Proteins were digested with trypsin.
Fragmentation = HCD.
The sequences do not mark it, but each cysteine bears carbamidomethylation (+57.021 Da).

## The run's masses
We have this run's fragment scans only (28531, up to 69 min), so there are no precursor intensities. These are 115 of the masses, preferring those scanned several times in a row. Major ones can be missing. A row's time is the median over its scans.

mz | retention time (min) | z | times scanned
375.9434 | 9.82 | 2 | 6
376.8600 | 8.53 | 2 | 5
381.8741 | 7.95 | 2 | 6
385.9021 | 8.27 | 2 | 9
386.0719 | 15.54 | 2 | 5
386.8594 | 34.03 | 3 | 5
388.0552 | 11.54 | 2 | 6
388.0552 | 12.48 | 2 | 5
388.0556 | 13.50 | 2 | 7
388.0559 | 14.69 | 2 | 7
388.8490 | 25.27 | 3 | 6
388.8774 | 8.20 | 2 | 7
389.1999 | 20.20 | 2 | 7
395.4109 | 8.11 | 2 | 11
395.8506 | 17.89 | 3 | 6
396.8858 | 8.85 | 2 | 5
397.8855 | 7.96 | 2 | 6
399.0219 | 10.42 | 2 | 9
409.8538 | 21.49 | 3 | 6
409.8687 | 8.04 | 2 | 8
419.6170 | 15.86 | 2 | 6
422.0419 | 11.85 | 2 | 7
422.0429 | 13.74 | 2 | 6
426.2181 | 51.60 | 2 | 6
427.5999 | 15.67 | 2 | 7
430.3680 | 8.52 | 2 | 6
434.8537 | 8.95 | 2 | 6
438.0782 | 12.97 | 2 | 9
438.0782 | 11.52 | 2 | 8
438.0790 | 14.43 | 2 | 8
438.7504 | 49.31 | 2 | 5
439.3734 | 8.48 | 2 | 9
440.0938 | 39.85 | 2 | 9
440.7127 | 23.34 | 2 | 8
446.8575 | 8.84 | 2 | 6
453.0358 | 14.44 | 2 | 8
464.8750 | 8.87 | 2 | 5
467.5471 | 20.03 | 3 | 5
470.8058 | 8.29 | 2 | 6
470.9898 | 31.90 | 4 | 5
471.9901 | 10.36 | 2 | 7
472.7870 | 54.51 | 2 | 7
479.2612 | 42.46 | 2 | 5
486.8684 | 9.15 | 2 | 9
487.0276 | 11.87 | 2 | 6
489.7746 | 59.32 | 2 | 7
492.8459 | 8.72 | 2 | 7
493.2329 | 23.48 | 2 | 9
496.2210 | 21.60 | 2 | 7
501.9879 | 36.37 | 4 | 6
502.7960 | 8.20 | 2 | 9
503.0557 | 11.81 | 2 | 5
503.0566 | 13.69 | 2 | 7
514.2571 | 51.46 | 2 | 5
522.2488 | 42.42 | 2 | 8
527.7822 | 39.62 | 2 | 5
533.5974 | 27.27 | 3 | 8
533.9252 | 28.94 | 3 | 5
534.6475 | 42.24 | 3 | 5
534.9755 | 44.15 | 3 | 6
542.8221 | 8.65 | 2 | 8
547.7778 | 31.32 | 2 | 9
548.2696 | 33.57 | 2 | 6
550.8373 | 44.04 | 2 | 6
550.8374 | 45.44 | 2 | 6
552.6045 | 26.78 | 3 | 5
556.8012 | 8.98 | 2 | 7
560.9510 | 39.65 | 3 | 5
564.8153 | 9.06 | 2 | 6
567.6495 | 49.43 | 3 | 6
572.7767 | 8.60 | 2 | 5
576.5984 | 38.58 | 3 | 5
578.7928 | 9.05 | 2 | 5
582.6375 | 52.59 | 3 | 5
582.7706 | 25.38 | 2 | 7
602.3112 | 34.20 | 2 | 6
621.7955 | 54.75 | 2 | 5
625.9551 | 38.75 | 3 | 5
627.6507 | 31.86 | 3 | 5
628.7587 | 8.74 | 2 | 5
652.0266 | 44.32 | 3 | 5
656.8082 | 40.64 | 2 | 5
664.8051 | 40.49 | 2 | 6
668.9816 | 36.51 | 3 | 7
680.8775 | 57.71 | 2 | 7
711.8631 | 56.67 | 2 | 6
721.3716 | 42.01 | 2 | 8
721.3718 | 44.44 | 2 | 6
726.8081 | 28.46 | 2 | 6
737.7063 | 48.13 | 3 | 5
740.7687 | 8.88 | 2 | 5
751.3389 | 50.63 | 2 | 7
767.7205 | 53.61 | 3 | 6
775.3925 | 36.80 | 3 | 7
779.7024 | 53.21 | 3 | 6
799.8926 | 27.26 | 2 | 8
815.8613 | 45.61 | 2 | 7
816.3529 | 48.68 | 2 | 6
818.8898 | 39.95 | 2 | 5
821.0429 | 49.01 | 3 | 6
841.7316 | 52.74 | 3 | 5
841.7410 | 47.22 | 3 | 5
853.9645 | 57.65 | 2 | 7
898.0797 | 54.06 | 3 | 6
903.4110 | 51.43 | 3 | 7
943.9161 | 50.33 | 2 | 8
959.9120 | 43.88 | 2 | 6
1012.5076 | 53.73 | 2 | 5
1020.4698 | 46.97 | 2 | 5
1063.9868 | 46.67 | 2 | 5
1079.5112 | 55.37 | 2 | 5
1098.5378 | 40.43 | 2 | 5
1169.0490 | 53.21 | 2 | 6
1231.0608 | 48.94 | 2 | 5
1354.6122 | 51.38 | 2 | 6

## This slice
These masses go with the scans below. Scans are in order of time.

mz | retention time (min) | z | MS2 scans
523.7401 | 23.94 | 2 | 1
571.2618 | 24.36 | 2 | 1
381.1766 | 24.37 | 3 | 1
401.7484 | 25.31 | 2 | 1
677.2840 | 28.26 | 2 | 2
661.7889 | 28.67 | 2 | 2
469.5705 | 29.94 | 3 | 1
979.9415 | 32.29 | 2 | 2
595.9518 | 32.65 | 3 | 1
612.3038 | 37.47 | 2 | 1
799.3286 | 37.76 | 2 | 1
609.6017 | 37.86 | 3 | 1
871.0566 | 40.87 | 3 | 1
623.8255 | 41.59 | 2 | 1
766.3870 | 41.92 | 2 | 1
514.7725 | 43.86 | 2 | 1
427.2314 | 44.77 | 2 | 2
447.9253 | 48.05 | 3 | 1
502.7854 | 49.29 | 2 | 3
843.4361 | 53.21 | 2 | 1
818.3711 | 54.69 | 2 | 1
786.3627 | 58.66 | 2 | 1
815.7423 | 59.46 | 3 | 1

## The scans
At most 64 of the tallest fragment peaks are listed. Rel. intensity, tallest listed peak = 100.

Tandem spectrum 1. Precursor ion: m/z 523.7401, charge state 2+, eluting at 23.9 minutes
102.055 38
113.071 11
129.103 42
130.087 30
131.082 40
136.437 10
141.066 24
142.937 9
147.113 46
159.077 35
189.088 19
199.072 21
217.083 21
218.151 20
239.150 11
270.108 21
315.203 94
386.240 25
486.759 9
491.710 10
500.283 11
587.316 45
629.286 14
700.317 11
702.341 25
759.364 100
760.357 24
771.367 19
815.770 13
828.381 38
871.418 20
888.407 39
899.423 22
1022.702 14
Plausible peptides:
1) ASEGDSNAPAK, probability 99%
Labelled peaks: 759.364 (y8), 315.203 (y3), 147.113 (y1), 587.316 (y6), 129.103 (y1-H2O), 131.082 (a2), 888.407 (y9), 102.055 (immonium E), 159.077 (b2), 130.087 (y1-NH3), 386.240 (y4), 702.341 (y7), 141.066 (b2-H2O), 270.108 (b3-H2O), 199.072 (internal SE-H2O), 217.083 (internal SE), 218.151 (y2), 189.088 (internal SE-CO), 500.283 (y5)

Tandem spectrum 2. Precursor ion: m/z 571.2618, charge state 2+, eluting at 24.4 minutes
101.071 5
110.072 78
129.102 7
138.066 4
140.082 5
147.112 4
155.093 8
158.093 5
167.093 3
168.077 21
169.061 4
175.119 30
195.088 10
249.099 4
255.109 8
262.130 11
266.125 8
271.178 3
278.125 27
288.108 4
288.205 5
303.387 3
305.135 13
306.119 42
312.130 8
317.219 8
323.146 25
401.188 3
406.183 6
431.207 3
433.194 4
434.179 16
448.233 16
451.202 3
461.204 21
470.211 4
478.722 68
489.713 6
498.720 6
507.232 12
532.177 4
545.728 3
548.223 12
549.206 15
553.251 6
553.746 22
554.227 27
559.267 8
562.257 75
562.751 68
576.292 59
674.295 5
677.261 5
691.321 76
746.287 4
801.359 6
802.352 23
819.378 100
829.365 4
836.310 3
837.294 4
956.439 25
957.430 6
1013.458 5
Plausible peptides:
1) QGHQDQCIR, probability 99%
Labelled peaks: 819.378 (y6), 110.072 (immonium H), 691.321 (y5), 562.257 (precursor-H2O(2+)), 478.722 (y7(2+)), 562.751 (precursor-NH3(2+)), 576.292 (y4), 306.119 (b3-NH3), 175.119 (y1), 323.146 (b3), 956.439 (y7), 802.352 (y6-NH3), 168.077 (b2-H2O), 434.179 (b4-NH3), 448.233 (y3), 549.206 (b5-NH3), 305.135 (b3-H2O), 507.232 (y8(2+)), 548.223 (b5-H2O), 195.088 (internal GH), 266.125 (internal HQ), 559.267 (y4-NH3), 498.720 (y8-NH3(2+)), 158.093 (a2), 1013.458 (y8), 674.295 (y5-NH3), 288.205 (y2), 101.071 (a1), 677.261 (b6-NH3), 169.061 (b2-NH3), 837.294 (b7-NH3), 433.194 (b4-H2O), 470.211 (y7-NH3(2+)), 431.207 (y3-NH3), 167.093 (internal GH-CO), 401.188 (y6-H2O(2+)), 836.310 (b7-H2O), 271.178 (y2-NH3), 451.202 (b4)

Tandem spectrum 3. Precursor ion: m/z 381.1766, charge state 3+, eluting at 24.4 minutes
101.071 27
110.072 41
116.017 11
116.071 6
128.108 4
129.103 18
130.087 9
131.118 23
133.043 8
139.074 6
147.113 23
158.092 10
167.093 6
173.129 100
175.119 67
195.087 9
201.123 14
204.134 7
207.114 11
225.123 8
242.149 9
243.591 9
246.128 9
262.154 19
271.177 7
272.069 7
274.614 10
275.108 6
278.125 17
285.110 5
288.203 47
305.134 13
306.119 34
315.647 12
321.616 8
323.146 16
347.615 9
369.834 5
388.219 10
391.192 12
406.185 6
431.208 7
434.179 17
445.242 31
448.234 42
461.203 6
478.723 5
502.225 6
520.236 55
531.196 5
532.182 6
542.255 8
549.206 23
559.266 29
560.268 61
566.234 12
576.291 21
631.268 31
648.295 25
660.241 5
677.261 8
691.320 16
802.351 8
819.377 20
Same neutral mass as scan 2, in a different charge state and at about the same time. The peaks in common include that scan's b3, y1, y2, y3, y4, y5, y6 and y7(2+).
Plausible peptides:
1) QGHQDQCIR, probability 99%
Labelled peaks: 175.119 (y1), 288.203 (y2), 448.234 (y3), 110.072 (immonium H), 306.119 (b3-NH3), 559.266 (y4-NH3), 101.071 (a1), 549.206 (b5-NH3), 576.291 (y4), 819.377 (y6), 434.179 (b4-NH3), 691.320 (y5), 323.146 (b3), 305.134 (b3-H2O), 566.234 (b5), 274.614 (b5-H2O(2+)), 158.092 (a2), 195.087 (internal GH), 133.043 (immonium C(cam)), 802.351 (y6-NH3), 677.261 (b6-NH3), 271.177 (y2-NH3), 431.208 (y3-NH3), 532.182 (internal QDQC), 275.108 (b5-NH3(2+)), 167.093 (internal GH-CO), 478.723 (y7(2+))

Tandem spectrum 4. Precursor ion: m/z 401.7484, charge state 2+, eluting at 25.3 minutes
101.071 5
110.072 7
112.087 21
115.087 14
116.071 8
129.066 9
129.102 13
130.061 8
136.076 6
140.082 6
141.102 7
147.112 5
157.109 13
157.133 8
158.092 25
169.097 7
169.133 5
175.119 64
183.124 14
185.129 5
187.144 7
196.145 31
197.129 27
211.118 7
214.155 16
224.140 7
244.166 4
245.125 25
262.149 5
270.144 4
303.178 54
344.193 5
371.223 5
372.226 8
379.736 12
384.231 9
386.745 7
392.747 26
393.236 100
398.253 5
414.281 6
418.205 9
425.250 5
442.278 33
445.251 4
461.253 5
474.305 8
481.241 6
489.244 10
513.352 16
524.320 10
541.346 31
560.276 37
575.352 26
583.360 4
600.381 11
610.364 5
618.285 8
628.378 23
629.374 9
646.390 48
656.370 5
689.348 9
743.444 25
Plausible peptides:
1) RATIVSR, probability 99%
Labelled peaks: 393.236 (precursor-NH3(2+)), 175.119 (y1), 646.390 (y6), 442.278 (b4), 541.346 (b5), 575.352 (y5), 392.747 (precursor-H2O(2+)), 158.092 (y1-NH3), 245.125 (y2-NH3), 628.378 (b6), 112.087 (immonium R-NH3), 513.352 (a5), 157.109 (y1-H2O), 600.381 (a6), 524.320 (b5-NH3), 474.305 (y4), 211.118 (b2-NH3), 414.281 (a4), 425.250 (b4-NH3), 344.193 (y3-NH3), 610.364 (b6-H2O), 262.149 (y2)

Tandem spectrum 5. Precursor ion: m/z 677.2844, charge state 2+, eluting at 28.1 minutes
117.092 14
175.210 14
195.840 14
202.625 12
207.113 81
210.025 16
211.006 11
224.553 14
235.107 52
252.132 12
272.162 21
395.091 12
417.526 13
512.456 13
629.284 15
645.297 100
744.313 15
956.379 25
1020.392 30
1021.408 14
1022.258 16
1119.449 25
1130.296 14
Plausible peptides:
1) SFVEM[Oxidation]DSHEEK, probability 90%
Labelled peaks: 207.113 (a2), 235.107 (b2), 1020.392 (y8), 1119.449 (y9), 744.313 (y6), 629.284 (y5)

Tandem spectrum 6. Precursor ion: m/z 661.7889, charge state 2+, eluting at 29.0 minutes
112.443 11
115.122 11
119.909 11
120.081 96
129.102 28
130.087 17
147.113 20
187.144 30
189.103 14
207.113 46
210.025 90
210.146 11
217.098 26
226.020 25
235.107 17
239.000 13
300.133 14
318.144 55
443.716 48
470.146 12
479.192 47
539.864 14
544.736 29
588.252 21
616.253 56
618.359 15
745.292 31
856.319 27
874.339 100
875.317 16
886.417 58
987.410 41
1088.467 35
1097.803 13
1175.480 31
Plausible peptides:
1) FSTIEEHGCDK, probability 99%
Labelled peaks: 874.339 (y7), 120.081 (immonium F), 616.253 (y5), 318.144 (b3-H2O), 479.192 (y4), 207.113 (a2), 987.410 (y8), 1088.467 (y9), 745.292 (y6), 544.736 (y9(2+)), 129.102 (y1-H2O), 856.319 (y7-H2O), 217.098 (b2-H2O), 588.252 (y10(2+)), 147.113 (y1), 235.107 (b2), 130.087 (y1-NH3), 470.146 (internal HGCD)

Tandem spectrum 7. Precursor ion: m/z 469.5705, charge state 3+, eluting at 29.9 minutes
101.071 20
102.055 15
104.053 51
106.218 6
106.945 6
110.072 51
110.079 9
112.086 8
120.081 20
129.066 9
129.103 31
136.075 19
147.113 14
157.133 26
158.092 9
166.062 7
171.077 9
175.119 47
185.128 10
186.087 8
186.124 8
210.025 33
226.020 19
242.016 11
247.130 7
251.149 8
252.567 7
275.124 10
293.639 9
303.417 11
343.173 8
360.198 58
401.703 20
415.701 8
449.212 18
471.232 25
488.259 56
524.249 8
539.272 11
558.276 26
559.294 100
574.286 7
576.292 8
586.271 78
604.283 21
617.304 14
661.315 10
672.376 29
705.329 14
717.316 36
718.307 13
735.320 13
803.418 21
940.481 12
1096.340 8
Plausible peptides:
1) ESLHHMLAQGQR, probability 99%
Labelled peaks: 559.294 (y5), 586.271 (b5-H2O), 360.198 (y3), 488.259 (y4), 104.053 (immonium M), 110.072 (immonium H), 175.119 (y1), 717.316 (b6-H2O), 672.376 (y6), 157.133 (internal LA-CO), 471.232 (y4-NH3), 803.418 (y7), 604.283 (b5), 101.071 (immonium Q), 449.212 (b4-H2O), 102.055 (a1), 735.320 (b6), 940.481 (y8), 539.272 (y9(2+)), 185.128 (internal LA), 275.124 (internal HH), 293.639 (b5-H2O(2+)), 158.092 (y1-NH3), 415.701 (b7-H2O(2+)), 343.173 (y3-NH3), 186.087 (internal QG), 251.149 (internal LH), 112.086 (immonium R-NH3), 576.292 (a5), 247.130 (internal HH-CO)

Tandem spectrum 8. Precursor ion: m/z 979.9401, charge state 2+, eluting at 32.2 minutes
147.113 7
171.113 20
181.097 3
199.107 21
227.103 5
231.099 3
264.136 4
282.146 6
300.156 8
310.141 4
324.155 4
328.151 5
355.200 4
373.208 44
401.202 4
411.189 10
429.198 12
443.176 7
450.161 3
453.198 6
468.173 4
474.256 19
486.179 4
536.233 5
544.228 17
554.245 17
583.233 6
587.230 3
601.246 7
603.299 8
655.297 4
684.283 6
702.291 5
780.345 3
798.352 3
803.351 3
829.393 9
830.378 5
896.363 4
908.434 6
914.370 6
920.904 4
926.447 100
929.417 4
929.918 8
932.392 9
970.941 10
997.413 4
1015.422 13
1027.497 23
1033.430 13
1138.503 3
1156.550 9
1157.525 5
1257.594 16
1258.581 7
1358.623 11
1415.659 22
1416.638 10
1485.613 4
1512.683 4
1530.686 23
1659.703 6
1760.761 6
Plausible peptides:
1) TPTENGTTETPPEETPEK isolated at M+1, probability 90%
Labelled peaks: 926.447 (y8), 373.208 (y3), 1027.497 (y9), 1415.659 (y13), 199.107 (b2), 171.113 (a2), 474.256 (y4), 554.245 (internal PPEET), 1257.594 (y11), 1015.422 (b10-NH3), 429.198 (b4), 1358.623 (y12), 411.189 (b4-H2O), 970.941 (precursor-NH3(2+)), 829.393 (y7), 1156.550 (y10), 300.156 (b3), 603.299 (y5), 147.113 (y1), 914.370 (b9-NH3), 453.198 (internal PPEE), 908.434 (y8-H2O), 583.233 (b6-NH3), 282.146 (b3-H2O), 684.283 (b7-NH3), 227.103 (internal PE), 328.151 (internal PTE), 355.200 (y3-H2O), 310.141 (internal PTE-H2O), 324.155 (internal PPE), 1512.683 (y14-NH3), 401.202 (a4), 181.097 (b2-H2O), 231.099 (internal TE)

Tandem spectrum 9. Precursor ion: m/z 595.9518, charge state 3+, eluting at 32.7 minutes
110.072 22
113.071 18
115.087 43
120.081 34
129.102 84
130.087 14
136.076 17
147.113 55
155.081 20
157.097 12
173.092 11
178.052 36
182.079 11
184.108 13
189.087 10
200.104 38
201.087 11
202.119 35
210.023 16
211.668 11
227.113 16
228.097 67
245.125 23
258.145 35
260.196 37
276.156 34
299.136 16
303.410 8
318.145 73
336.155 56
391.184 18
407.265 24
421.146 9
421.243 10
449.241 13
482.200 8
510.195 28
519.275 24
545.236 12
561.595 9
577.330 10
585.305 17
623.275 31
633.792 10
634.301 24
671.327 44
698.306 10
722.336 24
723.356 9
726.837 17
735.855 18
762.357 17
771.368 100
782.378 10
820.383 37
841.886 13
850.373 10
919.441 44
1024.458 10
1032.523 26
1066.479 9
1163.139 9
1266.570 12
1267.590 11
Plausible peptides:
1) SRAEGDHLVWDKDEK isolated at M+1, probability 90%
Labelled peaks: 771.368 (y13(2+)), 129.102 (y1-H2O), 147.113 (y1), 671.327 (y11(2+)), 919.441 (y7), 820.383 (y6), 258.145 (y2-H2O), 276.156 (y2), 1032.523 (y8), 634.301 (y5), 519.275 (y4), 110.072 (immonium H), 391.184 (y3), 735.855 (y12(2+)), 762.357 (y13-H2O(2+)), 585.305 (y9(2+)), 726.837 (y12-H2O(2+)), 227.113 (b2-NH3), 130.087 (y1-NH3), 1266.570 (b11), 545.236 (internal WDKD), 1267.590 (y10-NH3), 633.792 (b11(2+))

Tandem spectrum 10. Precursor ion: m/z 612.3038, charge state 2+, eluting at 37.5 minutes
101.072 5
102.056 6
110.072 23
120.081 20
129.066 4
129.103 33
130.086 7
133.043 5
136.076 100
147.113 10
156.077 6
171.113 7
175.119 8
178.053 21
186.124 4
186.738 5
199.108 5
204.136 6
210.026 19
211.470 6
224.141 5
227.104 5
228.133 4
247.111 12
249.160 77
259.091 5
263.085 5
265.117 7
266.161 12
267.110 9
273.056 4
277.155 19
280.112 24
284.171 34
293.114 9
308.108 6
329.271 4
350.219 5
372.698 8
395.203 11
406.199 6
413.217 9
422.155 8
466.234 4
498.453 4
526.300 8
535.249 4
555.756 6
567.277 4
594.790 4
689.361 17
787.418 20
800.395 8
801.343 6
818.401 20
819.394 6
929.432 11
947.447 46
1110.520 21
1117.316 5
Plausible peptides:
1) LYEEYLEHK, probability 99%
Labelled peaks: 136.076 (immonium Y), 249.160 (a2), 947.447 (y7), 284.171 (y2), 129.103 (y1-H2O), 110.072 (immonium H), 1110.520 (y8), 818.401 (y6), 277.155 (b2), 689.361 (y5), 266.161 (y2-H2O), 929.432 (y7-H2O), 395.203 (y3-H2O), 147.113 (y1), 293.114 (internal YE), 413.217 (y3), 267.110 (internal EH), 526.300 (y4), 800.395 (y6-H2O), 422.155 (internal YEE), 130.086 (y1-NH3), 265.117 (internal YE-CO), 102.056 (immonium E), 406.199 (b3), 555.756 (y8(2+)), 259.091 (internal EE), 535.249 (b4)

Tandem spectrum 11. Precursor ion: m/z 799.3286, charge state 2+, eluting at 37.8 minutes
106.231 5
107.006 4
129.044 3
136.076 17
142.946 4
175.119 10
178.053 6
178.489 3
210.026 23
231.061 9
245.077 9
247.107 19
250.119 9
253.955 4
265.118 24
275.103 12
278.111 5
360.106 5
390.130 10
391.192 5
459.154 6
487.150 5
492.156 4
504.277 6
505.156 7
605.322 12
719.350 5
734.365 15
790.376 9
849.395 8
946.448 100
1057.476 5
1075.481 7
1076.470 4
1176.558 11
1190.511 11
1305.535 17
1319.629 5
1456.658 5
Plausible peptides:
1) EYDDEPDETLSER, probability 99%
Labelled peaks: 946.448 (y8), 265.118 (a2), 1305.535 (y11), 136.076 (immonium Y), 734.365 (y6), 275.103 (b2-H2O), 605.322 (y5), 1190.511 (y10), 390.130 (b3-H2O), 175.119 (y1), 245.077 (internal DE), 231.061 (internal DD), 849.395 (y7), 505.156 (b4-H2O), 1075.481 (y9), 504.277 (y4), 1057.476 (y9-H2O), 391.192 (y3)

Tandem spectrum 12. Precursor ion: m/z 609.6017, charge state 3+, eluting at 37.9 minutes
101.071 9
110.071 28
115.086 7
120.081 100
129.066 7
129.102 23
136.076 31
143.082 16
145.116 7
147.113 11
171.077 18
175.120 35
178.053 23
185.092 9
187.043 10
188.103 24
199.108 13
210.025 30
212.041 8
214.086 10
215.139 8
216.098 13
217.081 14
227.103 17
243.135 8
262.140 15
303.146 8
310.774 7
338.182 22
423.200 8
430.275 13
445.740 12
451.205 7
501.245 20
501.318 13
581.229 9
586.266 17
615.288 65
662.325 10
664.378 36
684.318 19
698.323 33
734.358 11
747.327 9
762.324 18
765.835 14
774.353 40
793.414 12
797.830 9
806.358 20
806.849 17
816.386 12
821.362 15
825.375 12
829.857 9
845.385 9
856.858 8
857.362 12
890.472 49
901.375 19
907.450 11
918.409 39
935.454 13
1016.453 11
Plausible peptides:
1) NTYRPDGNFM[Oxidation]NYYR, probability 99%
Labelled peaks: 120.081 (immonium F), 615.288 (y4), 774.353 (y12-CH4SO(2+)), 918.409 (b8), 175.120 (y1), 698.323 (y5-CH4SO), 136.076 (immonium Y), 188.103 (a2), 338.182 (y2), 501.245 (y3), 806.358 (y12(2+)), 901.375 (b8-NH3), 762.324 (y5), 216.098 (b2)

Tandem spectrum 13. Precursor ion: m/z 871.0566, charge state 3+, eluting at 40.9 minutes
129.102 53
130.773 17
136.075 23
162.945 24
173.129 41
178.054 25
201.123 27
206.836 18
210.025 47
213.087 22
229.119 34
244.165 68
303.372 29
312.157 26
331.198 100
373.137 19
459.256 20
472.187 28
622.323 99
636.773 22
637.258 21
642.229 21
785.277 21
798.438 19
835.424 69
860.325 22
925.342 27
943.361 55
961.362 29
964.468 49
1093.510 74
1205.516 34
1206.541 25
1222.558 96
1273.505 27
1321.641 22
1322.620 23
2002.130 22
Plausible peptides:
1) EKDGDDEATVETVEEENVYQSPK, probability 99%
Labelled peaks: 331.198 (y3), 622.323 (y5), 1222.558 (y10), 1093.510 (y9), 835.424 (y7), 244.165 (y2), 943.361 (b9-H2O), 129.102 (y1-H2O), 964.468 (y8), 173.129 (internal TV-CO), 229.119 (internal VE), 1205.516 (y10-NH3), 961.362 (b9), 472.187 (b9-H2O(2+)), 1273.505 (b12-NH3), 201.123 (internal TV), 136.075 (immonium Y), 1321.641 (y11), 636.773 (b12-H2O(2+)), 860.325 (b8), 637.258 (b12-NH3(2+)), 642.229 (b6-H2O), 459.256 (y4), 373.137 (internal EEN)

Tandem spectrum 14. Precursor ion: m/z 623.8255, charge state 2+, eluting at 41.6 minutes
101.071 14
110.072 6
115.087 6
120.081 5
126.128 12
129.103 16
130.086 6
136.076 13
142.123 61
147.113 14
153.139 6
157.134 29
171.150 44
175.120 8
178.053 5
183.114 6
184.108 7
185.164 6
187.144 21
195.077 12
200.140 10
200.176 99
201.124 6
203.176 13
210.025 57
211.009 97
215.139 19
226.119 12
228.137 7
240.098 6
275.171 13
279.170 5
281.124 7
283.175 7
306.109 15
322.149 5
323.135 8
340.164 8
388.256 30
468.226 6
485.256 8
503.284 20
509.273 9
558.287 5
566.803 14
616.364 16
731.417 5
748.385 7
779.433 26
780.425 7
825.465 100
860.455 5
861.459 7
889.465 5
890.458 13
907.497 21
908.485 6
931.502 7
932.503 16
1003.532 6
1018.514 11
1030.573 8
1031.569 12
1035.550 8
Plausible peptides:
1) NPQQYIDLGAK, probability 99%
Labelled peaks: 388.256 (y4), 779.433 (y7), 907.497 (y8), 503.284 (y5), 616.364 (y6), 129.103 (y1-H2O), 566.803 (y10(2+)), 101.071 (immonium Q), 147.113 (y1), 890.458 (y8-NH3), 275.171 (y3), 136.076 (immonium Y), 195.077 (b2-NH3), 1018.514 (y9-NH3), 200.140 (y2-H2O), 509.273 (y9-H2O(2+)), 1035.550 (y9), 340.164 (b3), 323.135 (b3-NH3), 184.108 (a2), 468.226 (b4), 130.086 (y1-NH3), 201.124 (y2-NH3), 322.149 (b3-H2O), 558.287 (y10-NH3(2+)), 889.465 (y8-H2O)

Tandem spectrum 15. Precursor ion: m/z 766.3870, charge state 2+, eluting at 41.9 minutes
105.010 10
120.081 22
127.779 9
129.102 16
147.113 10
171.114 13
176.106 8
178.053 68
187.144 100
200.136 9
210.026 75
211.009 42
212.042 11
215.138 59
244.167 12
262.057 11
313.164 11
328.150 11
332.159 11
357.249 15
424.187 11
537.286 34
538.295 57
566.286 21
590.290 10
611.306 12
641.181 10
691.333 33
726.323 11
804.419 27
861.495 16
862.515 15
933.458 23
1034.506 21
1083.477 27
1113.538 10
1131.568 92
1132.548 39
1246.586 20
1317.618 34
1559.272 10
Plausible peptides:
1) TLADPTEITTEANR, probability 99%
Labelled peaks: 187.144 (a2), 1131.568 (y10), 215.138 (b2), 1317.618 (y12), 691.333 (y6), 804.419 (y7), 933.458 (y8), 1034.506 (y9), 566.286 (y10(2+)), 1246.586 (y11), 328.150 (internal PTE), 590.290 (y5), 1113.538 (y10-H2O)

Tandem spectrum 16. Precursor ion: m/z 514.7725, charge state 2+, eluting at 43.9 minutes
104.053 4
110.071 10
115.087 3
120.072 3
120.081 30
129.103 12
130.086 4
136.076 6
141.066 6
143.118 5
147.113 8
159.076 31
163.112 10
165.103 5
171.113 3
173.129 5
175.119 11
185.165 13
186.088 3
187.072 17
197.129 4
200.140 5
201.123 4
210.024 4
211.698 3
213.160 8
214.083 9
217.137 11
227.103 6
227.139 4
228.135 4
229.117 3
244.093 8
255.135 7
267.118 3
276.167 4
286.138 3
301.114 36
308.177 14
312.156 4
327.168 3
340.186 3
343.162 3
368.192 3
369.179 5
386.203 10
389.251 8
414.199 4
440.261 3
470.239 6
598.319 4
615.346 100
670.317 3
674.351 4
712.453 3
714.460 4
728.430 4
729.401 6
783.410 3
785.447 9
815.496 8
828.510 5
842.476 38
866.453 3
Plausible peptides:
1) DAGGLPELTR, probability 99%
Labelled peaks: 615.346 (y5), 842.476 (y8), 301.114 (b4), 159.076 (a2), 187.072 (b2), 308.177 (y5(2+)), 175.119 (y1), 386.203 (a5), 785.447 (y7), 389.251 (y3), 244.093 (b3), 227.103 (internal PE), 143.118 (internal GL-CO), 728.430 (y6), 414.199 (b5), 228.135 (internal GGL), 276.167 (y2), 598.319 (y5-NH3), 186.088 (internal AGG), 340.186 (internal LPE), 171.113 (internal GL)

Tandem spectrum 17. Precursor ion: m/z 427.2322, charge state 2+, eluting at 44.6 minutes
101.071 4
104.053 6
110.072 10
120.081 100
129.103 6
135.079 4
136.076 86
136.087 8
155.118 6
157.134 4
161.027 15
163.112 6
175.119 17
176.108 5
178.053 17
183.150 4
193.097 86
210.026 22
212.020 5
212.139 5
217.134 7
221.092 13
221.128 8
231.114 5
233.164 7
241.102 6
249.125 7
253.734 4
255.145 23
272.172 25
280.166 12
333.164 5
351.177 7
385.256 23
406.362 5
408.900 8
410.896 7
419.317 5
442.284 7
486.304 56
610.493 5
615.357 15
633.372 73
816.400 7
Plausible peptides:
1) GYFTIPR, probability 99%
Labelled peaks: 120.081 (immonium F), 136.076 (immonium Y), 193.097 (a2), 633.372 (y5), 486.304 (y4), 272.172 (y2), 385.256 (y3), 255.145 (y2-NH3), 175.119 (y1), 615.357 (y5-H2O), 221.092 (b2), 221.128 (internal FT-CO), 249.125 (internal FT), 231.114 (internal FT-H2O)

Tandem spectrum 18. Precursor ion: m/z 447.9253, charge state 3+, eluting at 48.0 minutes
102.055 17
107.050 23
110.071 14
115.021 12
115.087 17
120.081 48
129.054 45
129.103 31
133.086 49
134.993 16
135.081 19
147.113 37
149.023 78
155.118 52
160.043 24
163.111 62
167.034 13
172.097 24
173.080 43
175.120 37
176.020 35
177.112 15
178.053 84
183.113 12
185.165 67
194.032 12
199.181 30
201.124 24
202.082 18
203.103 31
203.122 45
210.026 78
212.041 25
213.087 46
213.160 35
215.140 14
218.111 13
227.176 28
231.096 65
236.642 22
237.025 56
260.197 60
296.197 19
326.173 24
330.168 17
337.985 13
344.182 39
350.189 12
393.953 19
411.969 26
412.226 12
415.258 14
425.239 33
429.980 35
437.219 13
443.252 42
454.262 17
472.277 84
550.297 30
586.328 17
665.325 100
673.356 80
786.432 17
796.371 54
Plausible peptides:
1) IVTEILSNPDLK, probability 99%
Labelled peaks: 472.277 (y4), 673.356 (y6), 185.165 (a2), 260.197 (y2), 443.252 (b4), 344.182 (internal TEI), 147.113 (y1), 213.160 (b2), 425.239 (b4-H2O), 129.103 (y1-H2O), 326.173 (internal PDL), 236.642 (y4(2+)), 296.197 (b3-H2O), 330.168 (internal VTE), 454.262 (y4-H2O), 786.432 (y7), 102.055 (immonium E), 415.258 (a4)

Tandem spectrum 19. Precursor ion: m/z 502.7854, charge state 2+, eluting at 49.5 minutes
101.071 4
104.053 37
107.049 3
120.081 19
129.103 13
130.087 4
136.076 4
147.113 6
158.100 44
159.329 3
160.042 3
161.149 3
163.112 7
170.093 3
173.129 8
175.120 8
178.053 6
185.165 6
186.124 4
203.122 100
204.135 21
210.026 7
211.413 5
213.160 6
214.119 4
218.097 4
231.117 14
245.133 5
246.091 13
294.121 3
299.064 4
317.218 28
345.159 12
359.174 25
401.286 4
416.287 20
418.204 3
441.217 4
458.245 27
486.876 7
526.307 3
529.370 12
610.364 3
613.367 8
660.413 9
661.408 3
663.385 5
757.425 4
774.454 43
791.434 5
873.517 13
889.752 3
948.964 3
Plausible peptides:
1) MVNMLVLGK, probability 99%
Labelled peaks: 203.122 (a2), 774.454 (y7), 104.053 (immonium M), 317.218 (y3), 458.245 (internal VNML), 359.174 (internal NML), 204.135 (y2), 416.287 (y4), 231.117 (b2), 129.103 (y1-H2O), 873.517 (y8), 246.091 (internal NM), 345.159 (b3), 529.370 (y5), 660.413 (y6), 185.165 (internal LV-CO), 213.160 (internal LV), 147.113 (y1), 245.133 (internal ML), 214.119 (internal VN), 757.425 (y7-NH3), 218.097 (internal NM-CO), 186.124 (y2-H2O), 130.087 (y1-NH3)

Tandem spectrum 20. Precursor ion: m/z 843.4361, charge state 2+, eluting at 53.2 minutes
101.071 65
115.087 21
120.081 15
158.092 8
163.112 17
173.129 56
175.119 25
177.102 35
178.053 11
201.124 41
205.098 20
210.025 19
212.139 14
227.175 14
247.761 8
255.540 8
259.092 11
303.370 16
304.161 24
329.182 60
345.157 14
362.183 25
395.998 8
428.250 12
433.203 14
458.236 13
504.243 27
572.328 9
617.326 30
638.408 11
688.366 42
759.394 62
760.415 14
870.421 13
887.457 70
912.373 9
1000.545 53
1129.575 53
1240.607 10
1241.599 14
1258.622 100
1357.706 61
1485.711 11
Plausible peptides:
1) SLQVEELQAALAEER, probability 99%
Labelled peaks: 1258.622 (y11), 887.457 (y8), 101.071 (immonium Q), 759.394 (y7), 1357.706 (y12), 329.182 (b3), 173.129 (a2), 1000.545 (y9), 1129.575 (y10), 688.366 (y6), 201.124 (b2), 617.326 (y5), 504.243 (y4), 175.119 (y1), 304.161 (y2), 433.203 (y3), 1241.599 (y11-NH3), 870.421 (y8-NH3), 428.250 (b4), 259.092 (internal EE), 1240.607 (y11-H2O), 158.092 (y1-NH3)

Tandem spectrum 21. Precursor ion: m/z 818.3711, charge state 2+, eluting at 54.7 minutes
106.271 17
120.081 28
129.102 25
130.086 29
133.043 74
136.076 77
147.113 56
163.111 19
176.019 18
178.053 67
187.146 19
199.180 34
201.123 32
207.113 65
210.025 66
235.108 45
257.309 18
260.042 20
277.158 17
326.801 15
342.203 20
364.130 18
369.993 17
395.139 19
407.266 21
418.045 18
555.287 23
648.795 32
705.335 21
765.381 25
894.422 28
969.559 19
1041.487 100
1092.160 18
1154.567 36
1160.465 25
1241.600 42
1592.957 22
Plausible peptides:
1) YACSIFENEDFLK, probability 99%
Labelled peaks: 1041.487 (y8), 136.076 (immonium Y), 133.043 (immonium C(cam)), 207.113 (a2), 147.113 (y1), 235.108 (b2), 1241.600 (y10), 1154.567 (y9), 201.123 (internal SI), 130.086 (y1-NH3), 894.422 (y7), 120.081 (immonium F), 765.381 (y6), 129.102 (y1-H2O), 407.266 (y3), 395.139 (b3)

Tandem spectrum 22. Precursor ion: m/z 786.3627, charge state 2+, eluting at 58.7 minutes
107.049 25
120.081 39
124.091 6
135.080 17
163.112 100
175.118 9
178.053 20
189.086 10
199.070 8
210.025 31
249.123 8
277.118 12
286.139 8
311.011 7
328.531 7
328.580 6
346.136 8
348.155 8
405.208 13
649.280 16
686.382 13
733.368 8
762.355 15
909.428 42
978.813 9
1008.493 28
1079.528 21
Plausible peptides:
1) DTFEAVFLEDTER, probability 99%
Labelled peaks: 909.428 (y7), 120.081 (immonium F), 1008.493 (y8), 1079.528 (y9), 649.280 (y5), 762.355 (y6), 405.208 (y3), 277.118 (internal FE), 189.086 (a2), 175.118 (y1), 346.136 (b3-H2O), 348.155 (internal FEA), 249.123 (internal TF), 199.070 (b2-H2O)

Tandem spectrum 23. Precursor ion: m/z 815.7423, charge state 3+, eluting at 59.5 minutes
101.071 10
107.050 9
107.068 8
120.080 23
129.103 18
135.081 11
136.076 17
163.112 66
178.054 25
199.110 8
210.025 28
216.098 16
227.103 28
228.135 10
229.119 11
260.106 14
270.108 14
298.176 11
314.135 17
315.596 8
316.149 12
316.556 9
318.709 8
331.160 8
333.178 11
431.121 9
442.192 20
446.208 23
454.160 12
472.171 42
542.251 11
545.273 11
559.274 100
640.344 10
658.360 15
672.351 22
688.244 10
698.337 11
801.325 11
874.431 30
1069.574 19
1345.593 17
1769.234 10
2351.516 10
Plausible peptides:
1) VCTLAITDPGDSDIITTLPESQV, probability 90%
Labelled peaks: 559.274 (y5), 874.431 (b8), 446.208 (internal CTLA), 672.351 (y6), 442.192 (internal PESQ), 1345.593 (b13), 314.135 (internal TDP), 658.360 (b6), 260.106 (b2), 270.108 (internal DPG), 316.149 (y3-NH3), 542.251 (y5-NH3), 333.178 (y3), 545.273 (b5), 229.119 (y2-NH3), 640.344 (b6-H2O), 228.135 (y2-H2O), 101.071 (immonium Q)

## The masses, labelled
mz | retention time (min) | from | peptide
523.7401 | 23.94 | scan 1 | ASEGDSNAPAK
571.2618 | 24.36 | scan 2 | QGHQDQCIR
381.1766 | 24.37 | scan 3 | QGHQDQCIR
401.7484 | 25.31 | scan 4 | RATIVSR
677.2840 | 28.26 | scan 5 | SFVEM[Oxidation]DSHEEK
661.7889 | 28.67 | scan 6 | FSTIEEHGCDK
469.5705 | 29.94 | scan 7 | ESLHHMLAQGQR
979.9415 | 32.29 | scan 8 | TPTENGTTETPPEETPEK isolated at M+1
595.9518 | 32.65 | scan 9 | SRAEGDHLVWDKDEK isolated at M+1
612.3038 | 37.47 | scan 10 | LYEEYLEHK
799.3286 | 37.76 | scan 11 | EYDDEPDETLSER
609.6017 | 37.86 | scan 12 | NTYRPDGNFM[Oxidation]NYYR
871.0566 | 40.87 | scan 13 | EKDGDDEATVETVEEENVYQSPK
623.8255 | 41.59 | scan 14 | NPQQYIDLGAK
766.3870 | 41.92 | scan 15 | TLADPTEITTEANR
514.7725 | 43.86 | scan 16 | DAGGLPELTR
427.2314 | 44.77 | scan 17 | GYFTIPR
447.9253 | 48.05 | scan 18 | IVTEILSNPDLK
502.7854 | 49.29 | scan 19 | MVNMLVLGK
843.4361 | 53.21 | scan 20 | SLQVEELQAALAEER
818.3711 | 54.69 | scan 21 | YACSIFENEDFLK
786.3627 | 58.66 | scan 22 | DTFEAVFLEDTER
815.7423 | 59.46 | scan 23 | VCTLAITDPGDSDIITTLPESQV